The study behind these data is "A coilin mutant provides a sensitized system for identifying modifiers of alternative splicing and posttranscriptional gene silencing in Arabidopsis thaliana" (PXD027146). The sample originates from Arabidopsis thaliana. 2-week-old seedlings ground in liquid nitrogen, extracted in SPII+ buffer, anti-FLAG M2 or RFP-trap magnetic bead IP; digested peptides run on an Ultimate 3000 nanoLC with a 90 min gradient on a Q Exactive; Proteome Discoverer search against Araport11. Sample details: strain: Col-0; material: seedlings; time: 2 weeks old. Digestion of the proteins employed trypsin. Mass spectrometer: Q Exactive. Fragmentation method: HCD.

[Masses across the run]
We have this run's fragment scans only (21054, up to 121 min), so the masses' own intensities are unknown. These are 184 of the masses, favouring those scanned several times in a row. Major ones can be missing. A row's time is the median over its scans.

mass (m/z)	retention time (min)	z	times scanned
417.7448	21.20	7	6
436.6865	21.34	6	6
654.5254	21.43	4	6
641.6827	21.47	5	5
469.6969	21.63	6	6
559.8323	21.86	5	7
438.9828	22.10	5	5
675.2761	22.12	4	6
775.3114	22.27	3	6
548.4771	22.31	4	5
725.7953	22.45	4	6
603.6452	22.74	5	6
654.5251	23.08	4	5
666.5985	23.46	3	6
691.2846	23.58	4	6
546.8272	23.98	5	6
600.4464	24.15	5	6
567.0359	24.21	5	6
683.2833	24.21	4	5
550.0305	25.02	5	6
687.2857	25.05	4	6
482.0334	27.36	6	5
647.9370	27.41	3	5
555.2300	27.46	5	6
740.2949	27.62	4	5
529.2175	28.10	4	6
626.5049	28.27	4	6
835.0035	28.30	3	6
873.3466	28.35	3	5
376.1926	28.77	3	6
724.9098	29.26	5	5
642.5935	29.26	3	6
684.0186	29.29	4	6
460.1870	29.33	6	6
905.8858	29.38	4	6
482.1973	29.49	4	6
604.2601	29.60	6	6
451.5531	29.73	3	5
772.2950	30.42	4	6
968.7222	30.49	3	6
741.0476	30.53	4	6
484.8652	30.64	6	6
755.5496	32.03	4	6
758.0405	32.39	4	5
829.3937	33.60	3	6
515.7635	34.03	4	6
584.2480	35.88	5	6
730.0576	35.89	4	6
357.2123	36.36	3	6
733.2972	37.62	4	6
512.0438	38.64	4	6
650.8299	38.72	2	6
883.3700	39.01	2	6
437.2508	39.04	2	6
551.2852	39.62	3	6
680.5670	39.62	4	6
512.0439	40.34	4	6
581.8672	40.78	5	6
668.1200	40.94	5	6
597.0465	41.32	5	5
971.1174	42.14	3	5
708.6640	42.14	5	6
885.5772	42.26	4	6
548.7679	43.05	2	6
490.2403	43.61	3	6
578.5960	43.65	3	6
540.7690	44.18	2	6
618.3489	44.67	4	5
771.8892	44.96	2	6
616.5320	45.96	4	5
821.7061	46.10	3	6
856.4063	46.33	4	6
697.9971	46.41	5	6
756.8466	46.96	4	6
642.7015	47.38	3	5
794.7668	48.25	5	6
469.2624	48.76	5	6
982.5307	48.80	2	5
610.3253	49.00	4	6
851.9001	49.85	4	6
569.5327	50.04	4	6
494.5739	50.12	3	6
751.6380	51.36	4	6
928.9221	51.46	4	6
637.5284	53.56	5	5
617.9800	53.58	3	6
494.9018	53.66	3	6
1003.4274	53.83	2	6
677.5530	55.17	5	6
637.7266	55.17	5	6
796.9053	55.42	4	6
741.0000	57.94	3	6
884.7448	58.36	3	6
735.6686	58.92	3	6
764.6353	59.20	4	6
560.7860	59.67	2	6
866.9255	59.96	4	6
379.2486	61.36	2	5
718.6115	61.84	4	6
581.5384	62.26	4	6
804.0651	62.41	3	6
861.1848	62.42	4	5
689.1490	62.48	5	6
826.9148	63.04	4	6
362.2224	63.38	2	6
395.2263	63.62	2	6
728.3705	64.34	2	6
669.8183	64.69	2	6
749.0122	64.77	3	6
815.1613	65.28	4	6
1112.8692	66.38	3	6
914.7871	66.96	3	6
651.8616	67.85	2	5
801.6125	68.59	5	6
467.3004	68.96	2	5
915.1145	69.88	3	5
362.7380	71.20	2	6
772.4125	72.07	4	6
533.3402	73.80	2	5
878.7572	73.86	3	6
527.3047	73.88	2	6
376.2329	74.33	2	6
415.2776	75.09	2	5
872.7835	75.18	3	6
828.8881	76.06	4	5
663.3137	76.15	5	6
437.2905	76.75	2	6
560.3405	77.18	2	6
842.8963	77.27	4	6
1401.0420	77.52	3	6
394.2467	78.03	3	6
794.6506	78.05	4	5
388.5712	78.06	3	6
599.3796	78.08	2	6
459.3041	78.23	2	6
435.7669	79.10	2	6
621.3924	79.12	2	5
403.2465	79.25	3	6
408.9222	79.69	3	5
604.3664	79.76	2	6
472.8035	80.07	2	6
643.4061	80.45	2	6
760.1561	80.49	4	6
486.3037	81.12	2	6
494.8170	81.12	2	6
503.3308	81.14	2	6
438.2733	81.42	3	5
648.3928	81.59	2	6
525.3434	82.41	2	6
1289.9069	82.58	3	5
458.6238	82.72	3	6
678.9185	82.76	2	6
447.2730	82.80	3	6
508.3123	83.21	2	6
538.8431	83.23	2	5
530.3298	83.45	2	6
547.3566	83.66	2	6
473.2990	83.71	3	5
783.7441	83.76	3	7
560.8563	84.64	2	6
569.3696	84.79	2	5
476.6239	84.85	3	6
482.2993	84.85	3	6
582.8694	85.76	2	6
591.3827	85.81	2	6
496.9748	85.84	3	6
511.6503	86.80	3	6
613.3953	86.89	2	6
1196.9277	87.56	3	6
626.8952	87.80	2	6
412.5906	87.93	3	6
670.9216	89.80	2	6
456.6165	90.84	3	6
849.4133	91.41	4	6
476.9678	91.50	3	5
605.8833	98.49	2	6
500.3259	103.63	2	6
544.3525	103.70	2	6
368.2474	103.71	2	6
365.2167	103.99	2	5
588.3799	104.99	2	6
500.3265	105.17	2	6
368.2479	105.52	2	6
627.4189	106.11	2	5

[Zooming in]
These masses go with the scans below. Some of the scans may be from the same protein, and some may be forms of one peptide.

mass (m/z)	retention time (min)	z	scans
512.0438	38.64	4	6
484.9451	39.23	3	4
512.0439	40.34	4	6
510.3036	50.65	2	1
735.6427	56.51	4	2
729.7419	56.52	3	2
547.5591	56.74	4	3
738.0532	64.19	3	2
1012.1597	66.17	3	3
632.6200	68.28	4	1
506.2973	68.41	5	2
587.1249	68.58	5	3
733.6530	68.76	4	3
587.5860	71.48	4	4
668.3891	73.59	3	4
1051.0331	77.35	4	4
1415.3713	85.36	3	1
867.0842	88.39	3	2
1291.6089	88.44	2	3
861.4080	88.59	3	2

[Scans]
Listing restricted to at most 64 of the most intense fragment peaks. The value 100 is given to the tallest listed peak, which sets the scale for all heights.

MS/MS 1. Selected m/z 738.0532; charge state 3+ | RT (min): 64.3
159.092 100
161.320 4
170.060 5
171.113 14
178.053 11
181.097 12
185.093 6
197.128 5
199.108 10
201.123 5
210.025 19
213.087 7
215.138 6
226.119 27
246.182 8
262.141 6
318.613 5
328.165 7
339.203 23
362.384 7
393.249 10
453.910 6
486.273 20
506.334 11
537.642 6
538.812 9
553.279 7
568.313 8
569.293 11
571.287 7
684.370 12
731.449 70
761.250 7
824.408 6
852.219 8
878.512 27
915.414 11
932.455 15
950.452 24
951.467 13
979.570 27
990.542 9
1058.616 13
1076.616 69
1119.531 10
Rank 1: ETLKNYSNWPTFPQIFVK (prob. 90%)
Marked peaks:
W immonium 159.092
internal PT-CO 171.113
internal PT-H2O 181.097
y3²⁺ 197.128
internal PT 199.108
b2-H2O 213.087
internal TL 215.138
internal PQ 226.119
y2 246.182
internal PQI 339.203
y3 393.249
internal FPQI 486.273
y4 506.334
y9²⁺ 538.812
b5-H2O 568.313
b5-NH3 569.293
internal PTFPQ 571.287
internal PTFPQI 684.370
y6 731.449
y7 878.512
b8-H2O 932.455
b8 950.452
y8 979.570
y9-H2O 1058.616
y9 1076.616
b9-NH3 1119.531

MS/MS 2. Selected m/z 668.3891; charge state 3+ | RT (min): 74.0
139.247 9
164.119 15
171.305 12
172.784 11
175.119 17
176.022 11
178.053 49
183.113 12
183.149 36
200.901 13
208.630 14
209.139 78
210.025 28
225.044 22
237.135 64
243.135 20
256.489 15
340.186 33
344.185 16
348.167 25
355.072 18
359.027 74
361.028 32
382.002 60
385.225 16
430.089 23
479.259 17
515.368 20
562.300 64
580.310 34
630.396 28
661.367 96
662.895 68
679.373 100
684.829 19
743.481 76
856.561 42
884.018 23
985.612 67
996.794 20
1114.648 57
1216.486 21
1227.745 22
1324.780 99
Rank 1: HVELTVPLEELIDRLVK (prob. 99%)
Marked peaks:
a2 209.139
b2 237.135
internal EL 243.135
b6²⁺ 340.186
internal ELT 344.185
b3-H2O 348.167
b4 479.259
y4 515.368
b5-H2O 562.300
b5 580.310
y5 630.396
b6-H2O 661.367
y11²⁺ 662.895
b6 679.373
y6 743.481
y7 856.561
y15²⁺ 884.018
y8 985.612
y9 1114.648
y10 1227.745
y11 1324.780

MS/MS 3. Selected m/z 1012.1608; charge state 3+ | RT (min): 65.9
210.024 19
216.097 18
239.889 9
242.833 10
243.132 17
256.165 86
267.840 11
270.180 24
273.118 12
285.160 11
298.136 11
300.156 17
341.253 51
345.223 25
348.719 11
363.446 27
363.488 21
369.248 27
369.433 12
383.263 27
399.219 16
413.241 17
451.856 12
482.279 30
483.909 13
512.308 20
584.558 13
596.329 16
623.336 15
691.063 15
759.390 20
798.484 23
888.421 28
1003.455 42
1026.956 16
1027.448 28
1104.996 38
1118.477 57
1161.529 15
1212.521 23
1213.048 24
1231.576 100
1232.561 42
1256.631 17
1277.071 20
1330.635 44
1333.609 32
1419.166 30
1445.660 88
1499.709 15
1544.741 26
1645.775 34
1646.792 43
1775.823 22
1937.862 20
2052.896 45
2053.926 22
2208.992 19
Rank 1: VVGILESQGVDYETVDVLDDEYNHGLR (prob. 99%)
Marked peaks:
internal SQ 216.097
internal LE 243.132
b3 256.165
internal VGI 270.180
internal SQG 273.118
a4 341.253
y3 345.223
b4 369.248
internal VGIL 383.263
y4 482.279
y5 596.329
y6 759.390
y7 888.421
y8 1003.455
y17²⁺ 1026.956
y19²⁺ 1104.996
y9 1118.477
y10 1231.576
y22²⁺ 1277.071
y11 1330.635
y23²⁺ 1333.609
y12 1445.660
y13 1544.741
y14 1645.775
y16 1937.862
y17 2052.896
y19 2208.992

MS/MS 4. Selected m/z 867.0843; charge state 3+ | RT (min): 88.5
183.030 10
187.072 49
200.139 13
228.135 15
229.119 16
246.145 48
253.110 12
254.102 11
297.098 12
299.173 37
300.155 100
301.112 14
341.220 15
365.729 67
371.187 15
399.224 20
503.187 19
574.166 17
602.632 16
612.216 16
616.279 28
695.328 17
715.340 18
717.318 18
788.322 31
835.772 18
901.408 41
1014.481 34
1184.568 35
Rank 1: GELVGGC(cam)DILTSM(ox)YENGELANILN at M+1 (prob. 65%); or GELVGGC(cam)DILTSM(ox)YEN(deam)GELANILN (prob. 20%); or GELVGGC(cam)DILTSM(ox)YENGELAN(deam)ILN (prob. 5%)
A deamidated peptide is hard to tell from a heavier isotope of the unmodified one.
Marked peaks for the leading candidate:
b2 187.072
y2-H2O 228.135
y2-NH3 229.119
y2 246.145
internal LAN 299.173
b3 300.155
internal ENG 301.112
y3-H2O 341.220
b4 399.224
b8 788.322
b9 901.408
b12-H2O 1184.568

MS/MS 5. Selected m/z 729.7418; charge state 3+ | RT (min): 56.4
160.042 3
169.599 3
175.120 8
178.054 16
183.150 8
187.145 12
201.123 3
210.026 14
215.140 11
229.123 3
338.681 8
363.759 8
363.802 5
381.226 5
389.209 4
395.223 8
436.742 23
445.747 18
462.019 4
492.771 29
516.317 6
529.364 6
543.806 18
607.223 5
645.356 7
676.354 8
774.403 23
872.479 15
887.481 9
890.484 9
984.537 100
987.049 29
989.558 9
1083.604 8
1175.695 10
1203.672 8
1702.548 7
Rank 1: LTPGRHVELTVPLEELIDR (prob. 99%)
Marked peaks:
y1 175.120
a2 187.145
internal TV 201.123
b2 215.140
b7²⁺ 381.226
b8-H2O²⁺ 436.742
b8²⁺ 445.747
y8²⁺ 492.771
y4 516.317
b10-H2O²⁺ 543.806
y5 645.356
internal PGRHVE 676.354
y6 774.403
b8-H2O 872.479
y7 887.481
b8 890.484
y8 984.537
y17²⁺ 987.049
y9 1083.604
a11 1175.695
b11 1203.672

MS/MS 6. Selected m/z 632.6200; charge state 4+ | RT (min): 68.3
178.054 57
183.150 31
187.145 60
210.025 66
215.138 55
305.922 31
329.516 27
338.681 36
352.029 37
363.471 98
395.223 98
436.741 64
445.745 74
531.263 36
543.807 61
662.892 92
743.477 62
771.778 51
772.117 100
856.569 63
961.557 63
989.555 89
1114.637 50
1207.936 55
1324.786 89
Compared with scan 5, the neutral mass is about 340.25 Da heavier. Shared peaks include that scan's b2 and b8²⁺. Shifted by that mass, divided by the ion's charge: that scan's y4 to 856.569 (y7 here), y6 to 1114.637 (y9 here), y8 to 1324.786 (y11 here), y8²⁺ to 662.892 (y11²⁺ here).
Rank 1: LTPGRHVELTVPLEELIDRLVK (prob. 90%)
Marked peaks:
a2 187.145
b2 215.138
b8-H2O²⁺ 436.741
b8²⁺ 445.745
b10-H2O²⁺ 543.807
y11²⁺ 662.892
y6 743.477
y20³⁺ 771.778
y20³⁺ isotope 772.117
y7 856.569
y9 1114.637
y11 1324.786

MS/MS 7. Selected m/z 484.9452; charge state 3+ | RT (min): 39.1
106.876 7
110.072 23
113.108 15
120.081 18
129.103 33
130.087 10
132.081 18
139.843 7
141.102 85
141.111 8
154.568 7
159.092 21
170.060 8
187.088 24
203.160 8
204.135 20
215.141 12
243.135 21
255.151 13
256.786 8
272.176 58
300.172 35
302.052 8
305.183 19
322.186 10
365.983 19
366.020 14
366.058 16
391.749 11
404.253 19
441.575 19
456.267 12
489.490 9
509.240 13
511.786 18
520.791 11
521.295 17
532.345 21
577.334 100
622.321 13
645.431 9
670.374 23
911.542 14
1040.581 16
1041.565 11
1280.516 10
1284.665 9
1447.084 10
Rank 1: LWIEEHIKVTGK (prob. 99%)
Marked peaks:
H immonium 110.072
y1-H2O 129.103
y1-NH3 130.087
W immonium 159.092
y2 204.135
internal IE-CO 215.141
internal IE 243.135
a2 272.176
b2 300.172
y3 305.183
y7²⁺ 391.749
y4 404.253
y8²⁺ 456.267
internal IEEH 509.240
y9-H2O²⁺ 511.786
y9²⁺ 520.791
y5 532.345
y10²⁺ 577.334
y6 645.431
y11²⁺ 670.374
y8 911.542
y9 1040.581

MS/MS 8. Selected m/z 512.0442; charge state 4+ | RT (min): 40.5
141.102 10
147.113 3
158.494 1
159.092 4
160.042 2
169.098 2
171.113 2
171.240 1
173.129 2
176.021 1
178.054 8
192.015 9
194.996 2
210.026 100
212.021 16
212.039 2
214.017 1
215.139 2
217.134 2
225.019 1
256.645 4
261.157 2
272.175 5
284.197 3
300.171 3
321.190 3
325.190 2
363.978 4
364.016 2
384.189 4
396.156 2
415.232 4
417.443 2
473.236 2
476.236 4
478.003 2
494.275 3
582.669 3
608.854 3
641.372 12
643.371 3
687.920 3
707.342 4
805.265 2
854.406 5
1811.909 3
Rank 1: LWIEEHIKVTGKVPPGNK (prob. 90%)
Marked peaks:
y1 147.113
W immonium 159.092
y5²⁺ 256.645
y2 261.157
a2 272.175
b2 300.171
y4 415.232
y16³⁺ 582.669
y13²⁺ 687.920

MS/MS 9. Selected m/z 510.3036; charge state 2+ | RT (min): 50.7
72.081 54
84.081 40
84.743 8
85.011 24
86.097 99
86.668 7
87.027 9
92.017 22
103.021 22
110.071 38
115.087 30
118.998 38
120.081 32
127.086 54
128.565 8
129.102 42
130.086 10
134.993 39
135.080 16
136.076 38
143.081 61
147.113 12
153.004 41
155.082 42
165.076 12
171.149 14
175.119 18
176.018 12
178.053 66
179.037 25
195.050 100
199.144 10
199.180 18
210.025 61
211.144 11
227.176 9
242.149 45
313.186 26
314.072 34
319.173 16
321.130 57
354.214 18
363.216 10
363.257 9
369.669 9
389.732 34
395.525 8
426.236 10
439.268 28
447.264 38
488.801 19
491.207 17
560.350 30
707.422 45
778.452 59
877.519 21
Rank 1: (carb)-VVAFIKGSR (prob. 85%)
Marked peaks:
V immonium 72.081
K-NH3 immonium 84.081
L/I immonium 86.097
a1 115.087
F immonium 120.081
b1 143.081
y1 175.119
b2 242.149
b3 313.186
y3 319.173
y6²⁺ 354.214
y7²⁺ 389.732
y8²⁺ 439.268
y4 447.264
y5 560.350
y6 707.422
y7 778.452
y8 877.519

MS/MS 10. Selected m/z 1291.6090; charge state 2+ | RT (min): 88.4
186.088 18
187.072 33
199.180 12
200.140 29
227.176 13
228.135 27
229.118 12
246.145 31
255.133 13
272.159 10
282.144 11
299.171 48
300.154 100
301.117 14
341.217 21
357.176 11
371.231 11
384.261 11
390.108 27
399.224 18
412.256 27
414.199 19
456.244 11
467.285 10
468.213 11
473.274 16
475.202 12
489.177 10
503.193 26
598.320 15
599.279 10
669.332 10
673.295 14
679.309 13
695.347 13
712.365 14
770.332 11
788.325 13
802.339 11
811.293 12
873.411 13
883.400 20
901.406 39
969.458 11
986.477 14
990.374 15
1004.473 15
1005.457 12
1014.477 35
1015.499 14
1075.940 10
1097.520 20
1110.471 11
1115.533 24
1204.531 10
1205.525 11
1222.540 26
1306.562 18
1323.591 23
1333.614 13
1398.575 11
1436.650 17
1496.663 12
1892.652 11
Rank 1: GELVGGC(cam)DILTSMYENGELANILN (prob. 99%)
Marked peaks:
b2 187.072
y2-H2O 228.135
y2-NH3 229.118
y2 246.145
a3 272.159
b3-H2O 282.144
internal LAN 299.171
b3 300.154
y3-H2O 341.217
a4 371.231
internal GGC(cam)D 390.108
b4 399.224
internal LANI 412.256
internal NGEL 414.199
b5 456.244
y4 473.274
b7 673.295
b8 788.325
a9 873.411
b9-H2O 883.400
b9 901.406
b10 1014.477
b11-H2O 1097.520
b11 1115.533
b13 1333.614
b14 1496.663

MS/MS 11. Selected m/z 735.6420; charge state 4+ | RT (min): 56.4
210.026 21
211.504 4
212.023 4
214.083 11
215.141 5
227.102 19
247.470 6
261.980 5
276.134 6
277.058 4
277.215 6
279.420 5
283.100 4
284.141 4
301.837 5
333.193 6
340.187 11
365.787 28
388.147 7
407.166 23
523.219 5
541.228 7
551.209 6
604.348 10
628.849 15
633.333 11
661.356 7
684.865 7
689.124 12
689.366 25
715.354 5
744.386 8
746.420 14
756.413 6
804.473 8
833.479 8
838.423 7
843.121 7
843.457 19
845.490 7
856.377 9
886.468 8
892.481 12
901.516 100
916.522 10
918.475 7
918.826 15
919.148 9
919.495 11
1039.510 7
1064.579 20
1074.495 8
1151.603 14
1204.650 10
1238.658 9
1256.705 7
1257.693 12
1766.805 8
Rank 1: SVPELC(cam)GSVKVGIVEEPDKAVLTQAWK (prob. 90%)
Marked peaks:
y2 333.193
y11²⁺ 628.849
y5 633.333
y12-NH3²⁺ 684.865
y6 746.420
y23³⁺ 843.121
y23³⁺ isotope 843.457
y7 845.490
y16²⁺ 892.481
y8 916.522
y25³⁺ 918.475
b10-H2O 1039.510
b23²⁺ 1204.650
y11 1256.705

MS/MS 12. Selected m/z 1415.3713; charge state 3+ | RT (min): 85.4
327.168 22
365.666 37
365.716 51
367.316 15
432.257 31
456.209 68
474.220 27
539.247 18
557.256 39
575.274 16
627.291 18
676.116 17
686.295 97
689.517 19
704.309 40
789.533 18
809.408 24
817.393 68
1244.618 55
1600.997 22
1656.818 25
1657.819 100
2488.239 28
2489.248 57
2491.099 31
Rank 1: (carb)-SLTETELLPITEADSIPSASGVYAVYDKSDELQFVGISR (prob. 40%)
Marked peaks:
b3-H2O 327.168
y4 432.257
b4-H2O 456.209
b4 474.220
b5-H2O 557.256
b5 575.274
b6-H2O 686.295
b6 704.309
b7 817.393
y23²⁺ 1244.618
y14 1656.818
y31²⁺ 1657.819
y23 2488.239
b24 2489.248

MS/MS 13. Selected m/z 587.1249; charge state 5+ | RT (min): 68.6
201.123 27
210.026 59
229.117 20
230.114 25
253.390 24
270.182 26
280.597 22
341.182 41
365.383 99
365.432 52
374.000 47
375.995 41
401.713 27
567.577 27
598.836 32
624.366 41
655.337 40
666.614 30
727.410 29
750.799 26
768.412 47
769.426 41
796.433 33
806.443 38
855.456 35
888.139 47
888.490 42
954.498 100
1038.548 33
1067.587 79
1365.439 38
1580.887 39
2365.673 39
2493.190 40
Rank 1: VGIVEEPDKAVLTQAWKLWIEEHIK (prob. 90%)
Marked peaks:
b3 270.182
internal PDK 341.182
internal PDKAVL 624.366
y5 655.337
y6 768.412
y22³⁺ 888.139
y7 954.498
b10 1038.548
y8 1067.587
y12 1580.887

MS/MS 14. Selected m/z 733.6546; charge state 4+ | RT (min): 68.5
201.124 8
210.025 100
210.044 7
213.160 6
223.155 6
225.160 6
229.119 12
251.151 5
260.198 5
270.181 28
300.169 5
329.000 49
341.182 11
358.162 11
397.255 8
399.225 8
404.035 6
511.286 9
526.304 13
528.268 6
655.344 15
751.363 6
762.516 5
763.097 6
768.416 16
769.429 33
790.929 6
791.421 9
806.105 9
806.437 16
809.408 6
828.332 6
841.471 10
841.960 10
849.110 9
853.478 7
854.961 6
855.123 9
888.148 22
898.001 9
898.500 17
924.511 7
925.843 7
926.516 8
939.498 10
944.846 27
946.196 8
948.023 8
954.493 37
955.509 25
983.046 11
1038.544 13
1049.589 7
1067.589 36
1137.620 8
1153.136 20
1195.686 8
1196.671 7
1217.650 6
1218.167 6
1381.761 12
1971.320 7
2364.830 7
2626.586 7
Same neutral mass as scan 13, in a different charge state and at about the same time. Recurring here: that scan's b3, b10, y5, y6, y7, y8 and y22³⁺.
Rank 1: VGIVEEPDKAVLTQAWKLWIEEHIK (prob. 99%)
Marked peaks:
internal VE-CO 201.124
internal IV 213.160
internal HI-CO 223.155
internal VE 229.119
internal HI 251.151
y2 260.198
b3 270.181
internal LW 300.169
internal PDK 341.182
internal VEE 358.162
y3 397.255
internal GIVE 399.225
internal PDKAV 511.286
y4 526.304
y5 655.344
y6 768.416
y12²⁺ 790.929
y13²⁺ 841.471
y21³⁺ 855.123
y22³⁺ 888.148
y14²⁺ 898.001
y14²⁺ isotope 898.500
b17-NH3²⁺ 924.511
y23³⁺ 925.843
y24³⁺ 944.846
y7 954.493
y16²⁺ 983.046
b10 1038.544
y8-H2O 1049.589
y8 1067.589
b11 1137.620
y19²⁺ 1153.136
y9 1195.686
y20²⁺ 1217.650
y10 1381.761

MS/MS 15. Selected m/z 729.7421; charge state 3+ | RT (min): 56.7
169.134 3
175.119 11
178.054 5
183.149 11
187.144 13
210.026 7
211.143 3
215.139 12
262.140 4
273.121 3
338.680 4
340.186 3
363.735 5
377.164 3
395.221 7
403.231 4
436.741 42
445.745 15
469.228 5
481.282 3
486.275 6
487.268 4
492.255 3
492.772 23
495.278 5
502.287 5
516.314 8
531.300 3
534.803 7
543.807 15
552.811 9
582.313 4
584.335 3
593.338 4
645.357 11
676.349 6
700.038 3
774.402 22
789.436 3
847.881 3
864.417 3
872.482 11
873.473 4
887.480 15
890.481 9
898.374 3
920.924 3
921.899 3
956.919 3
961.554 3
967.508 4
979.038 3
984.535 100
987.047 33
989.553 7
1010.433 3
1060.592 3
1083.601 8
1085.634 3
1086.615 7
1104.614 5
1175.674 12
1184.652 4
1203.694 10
Same precursor as scan 5 and at about the same time. Shared peaks include scan 5's y4, y5, y6, y7, y8, y8²⁺, y9 and y17²⁺.
Rank 1: LTPGRHVELTVPLEELIDR (prob. 99%)
Marked peaks:
y1 175.119
internal PL-CO 183.149
a2 187.144
internal PL 211.143
b2 215.139
y2-NH3 273.121
internal PLE 340.186
y3 403.231
b8-H2O²⁺ 436.741
b8²⁺ 445.745
internal PLEE 469.228
y8²⁺ 492.772
b9²⁺ 502.287
y4 516.314
b10-H2O²⁺ 543.807
b10²⁺ 552.811
internal PLEEL 582.313
b11-H2O²⁺ 593.338
y5 645.357
internal PGRHVE 676.349
y6 774.402
b8-H2O 872.482
y7 887.480
b8 890.481
y8-NH3 967.508
y8 984.535
y17²⁺ 987.047
y9 1083.601
b10-H2O 1086.615
b10 1104.614
y10 1184.652
b11 1203.694

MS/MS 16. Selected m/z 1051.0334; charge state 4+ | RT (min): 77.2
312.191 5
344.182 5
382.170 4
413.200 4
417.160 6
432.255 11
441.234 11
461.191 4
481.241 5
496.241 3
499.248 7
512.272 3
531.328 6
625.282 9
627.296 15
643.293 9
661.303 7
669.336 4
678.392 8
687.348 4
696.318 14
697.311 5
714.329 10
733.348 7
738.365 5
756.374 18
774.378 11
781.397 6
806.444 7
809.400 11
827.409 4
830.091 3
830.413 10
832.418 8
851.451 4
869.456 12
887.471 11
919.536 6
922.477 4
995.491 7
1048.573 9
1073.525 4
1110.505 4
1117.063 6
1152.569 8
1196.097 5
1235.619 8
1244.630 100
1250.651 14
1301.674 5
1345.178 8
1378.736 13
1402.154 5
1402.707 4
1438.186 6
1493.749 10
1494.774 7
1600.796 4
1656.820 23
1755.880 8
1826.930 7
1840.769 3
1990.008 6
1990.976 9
Rank 1: SLTETELLPITEADSIPSASGVYAVYDKSDELQFVGISR (prob. 99%)
Marked peaks:
internal PIT 312.191
internal LTE 344.182
b4-H2O 413.200
internal TEAD 417.160
y4 432.255
internal PITE 441.234
internal TETE 461.191
internal PSASGV 499.248
internal PITEA 512.272
y5 531.328
internal PITEAD 627.296
b6-H2O 643.293
b6 661.303
y6 678.392
y13-H2O²⁺ 738.365
b7-H2O 756.374
b7 774.378
y7 806.444
y23³⁺ 830.091
b8-H2O 869.456
b8 887.471
y8 919.536
y17²⁺ 995.491
y9 1048.573
y19²⁺ 1073.525
y20²⁺ 1117.063
y21²⁺ 1152.569
y22²⁺ 1196.097
y23-H2O²⁺ 1235.619
y23²⁺ 1244.630
y11 1250.651
y12 1378.736
y13 1493.749
b15 1600.796
y14 1656.820
y15 1755.880
y16 1826.930
y17 1990.008

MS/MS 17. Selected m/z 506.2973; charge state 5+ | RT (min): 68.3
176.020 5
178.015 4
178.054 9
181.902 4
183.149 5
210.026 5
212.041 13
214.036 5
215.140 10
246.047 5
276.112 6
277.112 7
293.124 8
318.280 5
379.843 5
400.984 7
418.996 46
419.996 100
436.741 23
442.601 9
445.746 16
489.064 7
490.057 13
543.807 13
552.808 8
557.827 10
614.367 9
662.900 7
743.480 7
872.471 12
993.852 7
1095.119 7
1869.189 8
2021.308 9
Same neutral mass as scan 6, at another charge and at about the same time. The peaks in common include that scan's b2, b8²⁺, y6 and y11²⁺.
Rank 1: LTPGRHVELTVPLEELIDRLVK (prob. 90%)
Marked peaks:
b2 215.140
b8-H2O²⁺ 436.741
b8²⁺ 445.746
b10-H2O²⁺ 543.807
b10²⁺ 552.808
y9²⁺ 557.827
y10²⁺ 614.367
y11²⁺ 662.900
y6 743.480
b8-H2O 872.471

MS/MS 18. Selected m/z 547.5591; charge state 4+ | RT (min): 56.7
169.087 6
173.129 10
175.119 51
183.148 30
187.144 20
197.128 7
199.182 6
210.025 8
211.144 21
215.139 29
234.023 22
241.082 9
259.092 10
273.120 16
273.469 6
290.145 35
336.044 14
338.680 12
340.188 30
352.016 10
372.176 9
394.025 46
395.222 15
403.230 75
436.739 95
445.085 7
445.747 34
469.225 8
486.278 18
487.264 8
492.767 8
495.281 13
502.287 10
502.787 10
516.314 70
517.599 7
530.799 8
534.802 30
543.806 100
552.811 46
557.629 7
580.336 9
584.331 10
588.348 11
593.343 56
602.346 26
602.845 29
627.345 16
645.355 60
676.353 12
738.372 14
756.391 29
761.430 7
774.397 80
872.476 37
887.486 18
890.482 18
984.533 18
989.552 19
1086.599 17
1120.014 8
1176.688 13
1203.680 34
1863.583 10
The same neutral mass as scan 15, at another charge and at about the same time. The peaks in common include scan 15's y1, y3, y4, y5, y6, y7, y8 and y8²⁺.
Rank 1: LTPGRHVELTVPLEELIDR (prob. 99%)
Marked peaks:
y1 175.119
internal PL-CO 183.148
a2 187.144
b2-H2O 197.128
internal PL 211.144
b2 215.139
internal EE-H2O 241.082
internal EE 259.092
y2-NH3 273.120
y2 290.145
internal PLE 340.188
internal LEE 372.176
y3 403.230
b8-H2O²⁺ 436.739
b8²⁺ 445.747
y8²⁺ 492.767
b9²⁺ 502.287
b9²⁺ isotope 502.787
y4 516.314
b10-H2O²⁺ 543.806
b10²⁺ 552.811
b11-H2O²⁺ 593.343
b11²⁺ 602.346
b11²⁺ isotope 602.845
y5-H2O 627.345
y5 645.355
internal PGRHVE 676.353
y6-H2O 756.391
y6 774.397
b8-H2O 872.476
y7 887.486
b8 890.482
y8 984.533
b10-H2O 1086.599
b11 1203.680

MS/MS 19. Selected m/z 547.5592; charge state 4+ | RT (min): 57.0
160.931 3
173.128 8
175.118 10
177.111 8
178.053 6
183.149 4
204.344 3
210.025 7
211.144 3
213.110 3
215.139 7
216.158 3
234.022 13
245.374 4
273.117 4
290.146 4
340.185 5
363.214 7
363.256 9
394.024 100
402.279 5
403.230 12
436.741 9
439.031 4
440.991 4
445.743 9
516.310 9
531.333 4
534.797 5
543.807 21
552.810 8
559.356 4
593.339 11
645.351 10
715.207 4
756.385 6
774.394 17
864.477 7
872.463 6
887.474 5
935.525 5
Same precursor as scan 18 and at about the same time. The peaks in common include that scan's b10²⁺, y1, y2, y3, y4, y5, y6 and y7.
Rank 1: LTPGRHVELTVPLEELIDR (prob. 99%)
Marked peaks:
y1 175.118
b2 215.139
y2-NH3 273.117
y2 290.146
internal PLE 340.185
y3 403.230
b8-H2O²⁺ 436.741
b8²⁺ 445.743
y4 516.310
b10-H2O²⁺ 543.807
b10²⁺ 552.810
b11-H2O²⁺ 593.339
y5 645.351
y6-H2O 756.385
y6 774.394
b8-H2O 872.463
y7 887.474

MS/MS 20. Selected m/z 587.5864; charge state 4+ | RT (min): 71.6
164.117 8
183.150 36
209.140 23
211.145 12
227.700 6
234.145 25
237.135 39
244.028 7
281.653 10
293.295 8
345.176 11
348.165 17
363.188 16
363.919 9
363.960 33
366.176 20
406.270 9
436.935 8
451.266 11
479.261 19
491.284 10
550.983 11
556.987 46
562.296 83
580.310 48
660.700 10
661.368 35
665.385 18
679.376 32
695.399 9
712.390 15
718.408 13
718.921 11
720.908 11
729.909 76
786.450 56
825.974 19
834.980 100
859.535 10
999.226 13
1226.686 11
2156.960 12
Relative to scan 2, this peptide measures about 344.17 Da heavier. Recurring here: scan 2's b2, b4, b5 and b6. Shifted by that mass, divided by the ion's charge: scan 2's y4 to 859.535 (y7 here), y11²⁺ to 834.980 (y14²⁺ here).
Rank 1: HVELTVPLEELIDRLVKESK (prob. 99%)
Marked peaks:
internal PL-CO 183.150
a2 209.140
internal PL 211.145
y2 234.145
b2 237.135
b5-H2O²⁺ 281.653
y3-H2O 345.176
b3-H2O 348.165
y3 363.188
b3 366.176
a4 451.266
b4 479.261
y4 491.284
y14³⁺ 556.987
b5-H2O 562.296
b5 580.310
b6-H2O 661.368
y11²⁺ 665.385
b6 679.376
internal PLEELI 695.399
y12-H2O²⁺ 720.908
y12²⁺ 729.909
y13²⁺ 786.450
y14-H2O²⁺ 825.974
y14²⁺ 834.980
y7 859.535

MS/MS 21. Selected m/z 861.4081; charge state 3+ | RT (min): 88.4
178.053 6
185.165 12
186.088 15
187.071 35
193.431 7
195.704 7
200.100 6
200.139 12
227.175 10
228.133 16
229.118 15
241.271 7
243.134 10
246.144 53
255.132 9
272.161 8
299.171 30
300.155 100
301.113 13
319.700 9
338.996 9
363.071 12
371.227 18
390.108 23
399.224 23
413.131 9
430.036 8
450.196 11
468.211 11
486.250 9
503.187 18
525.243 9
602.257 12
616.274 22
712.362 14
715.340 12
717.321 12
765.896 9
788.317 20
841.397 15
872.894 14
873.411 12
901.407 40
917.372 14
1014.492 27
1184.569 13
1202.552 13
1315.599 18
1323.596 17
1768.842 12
Same neutral mass as scan 10, at another charge and at about the same time. Shared peaks include scan 10's b2, b3, b4, b8, b9, b10 and y2.
Rank 1: GELVGGC(cam)DILTSMYENGELANILN (prob. 90%)
Marked peaks:
internal AN 186.088
b2 187.071
internal IL 227.175
y2-H2O 228.133
y2-NH3 229.118
internal EL 243.134
y2 246.144
a3 272.161
internal LAN 299.171
b3 300.155
internal ENG 301.113
a4 371.227
internal GGC(cam)D 390.108
b4 399.224
b8 788.317
a9 873.411
b9 901.407
b10 1014.492
b12-H2O 1184.569
b13-H2O 1315.599

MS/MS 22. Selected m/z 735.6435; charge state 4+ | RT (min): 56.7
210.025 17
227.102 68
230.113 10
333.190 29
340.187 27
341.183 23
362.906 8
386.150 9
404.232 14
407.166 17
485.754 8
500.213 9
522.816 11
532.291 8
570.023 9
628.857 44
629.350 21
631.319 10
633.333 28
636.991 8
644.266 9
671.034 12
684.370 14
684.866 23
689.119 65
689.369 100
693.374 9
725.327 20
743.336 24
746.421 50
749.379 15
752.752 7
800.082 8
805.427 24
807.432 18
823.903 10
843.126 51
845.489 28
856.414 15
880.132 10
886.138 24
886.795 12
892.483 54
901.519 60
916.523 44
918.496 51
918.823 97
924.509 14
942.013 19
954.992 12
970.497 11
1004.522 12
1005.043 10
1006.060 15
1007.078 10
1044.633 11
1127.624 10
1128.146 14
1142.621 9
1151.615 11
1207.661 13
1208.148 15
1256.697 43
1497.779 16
Same precursor as scan 11 and at about the same time. Recurring here: scan 11's y6, y7, y8, y11, y11²⁺, y16²⁺, y23³⁺ and y25³⁺.
Rank 1: SVPELC(cam)GSVKVGIVEEPDKAVLTQAWK (prob. 99%)
Marked peaks:
internal PE 227.102
internal TQ 230.113
y2 333.190
internal PEL 340.187
internal PDK 341.183
y3 404.232
y9²⁺ 522.816
y4 532.291
y11²⁺ 628.857
y5 633.333
internal PELC(cam)GS 644.266
y18³⁺ 671.034
y12-H2O²⁺ 684.370
y12-NH3²⁺ 684.866
y25⁴⁺ 689.119
y25⁴⁺ isotope 689.369
y12²⁺ 693.374
b7-H2O 725.327
b7 743.336
y6 746.421
y13-NH3²⁺ 749.379
y22³⁺ 805.427
y14²⁺ 807.432
y23³⁺ 843.126
y7 845.489
y24³⁺ 886.138
y16²⁺ 892.483
y8 916.523
y25³⁺ 918.496
y25³⁺ isotope 918.823
y17²⁺ 942.013
y18²⁺ 1006.060
y9 1044.633
y21²⁺ 1127.624
y10-NH3 1142.621
y22²⁺ 1207.661
y11 1256.697
y13-NH3 1497.779

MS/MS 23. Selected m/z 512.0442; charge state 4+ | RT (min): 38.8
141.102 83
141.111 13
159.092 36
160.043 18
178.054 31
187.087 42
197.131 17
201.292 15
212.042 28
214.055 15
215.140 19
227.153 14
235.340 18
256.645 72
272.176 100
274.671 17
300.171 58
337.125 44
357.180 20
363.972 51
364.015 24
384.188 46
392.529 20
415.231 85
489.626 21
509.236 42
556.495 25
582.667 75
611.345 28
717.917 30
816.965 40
The same precursor as scan 8, but 2 min earlier. Recurring here: scan 8's b2, y4, y5²⁺ and y16³⁺.
Rank 1: LWIEEHIKVTGKVPPGNK (prob. 90%)
Marked peaks:
W immonium 159.092
y5²⁺ 256.645
a2 272.176
b2 300.171
y4 415.231
internal IEEH 509.236
y16³⁺ 582.667
y6 611.345
b12²⁺ 717.917
y15²⁺ 816.965

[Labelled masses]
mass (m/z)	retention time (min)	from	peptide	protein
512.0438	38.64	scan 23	LWIEEHIKVTGKVPPGNK	GRXS16
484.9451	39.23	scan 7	LWIEEHIKVTGK	GRXS16
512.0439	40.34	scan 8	LWIEEHIKVTGKVPPGNK	GRXS16
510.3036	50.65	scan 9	(carb)-VVAFIKGSR	GRXS16
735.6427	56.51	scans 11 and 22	SVPELC(cam)GSVKVGIVEEPDKAVLTQAWK	GRXS16
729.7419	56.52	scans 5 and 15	LTPGRHVELTVPLEELIDR	GRXS16
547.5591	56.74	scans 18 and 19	LTPGRHVELTVPLEELIDR	GRXS16
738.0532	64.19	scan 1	ETLKNYSNWPTFPQIFVK	GRXS16
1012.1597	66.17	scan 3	VVGILESQGVDYETVDVLDDEYNHGLR	GRXS16
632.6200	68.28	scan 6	LTPGRHVELTVPLEELIDRLVK	GRXS16
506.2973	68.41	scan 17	LTPGRHVELTVPLEELIDRLVK	GRXS16
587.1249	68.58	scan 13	VGIVEEPDKAVLTQAWKLWIEEHIK	GRXS16
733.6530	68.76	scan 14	VGIVEEPDKAVLTQAWKLWIEEHIK	GRXS16
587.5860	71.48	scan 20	HVELTVPLEELIDRLVKESK	GRXS16
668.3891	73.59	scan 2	HVELTVPLEELIDRLVK	GRXS16
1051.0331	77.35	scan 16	SLTETELLPITEADSIPSASGVYAVYDKSDELQFVGISR	GRXS16
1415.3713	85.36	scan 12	(carb)-SLTETELLPITEADSIPSASGVYAVYDKSDELQFVGISR (only a guess)	GRXS16, if the peptide is right
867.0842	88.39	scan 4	GELVGGC(cam)DILTSM(ox)YENGELANILN at M+1 (uncertain)	GRXS16
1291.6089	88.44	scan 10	GELVGGC(cam)DILTSMYENGELANILN	GRXS16
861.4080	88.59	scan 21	GELVGGC(cam)DILTSMYENGELANILN	GRXS16

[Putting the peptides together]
- Scans 1, 2, 3, 4, 5, 6, 7, 8, 9, 10, 11, 13, 14, 15, 16, 17, 18, 19, 20, 21, 22 and 23: 13 peptides of Bifunctional monothiol glutaredoxin-S16, chloroplastic (GRXS16, Q8H7F6). These scans cover residues 68-106, 118-162, 181-214 and 225-293 of its 293 residues. Scan 12 may belong here too.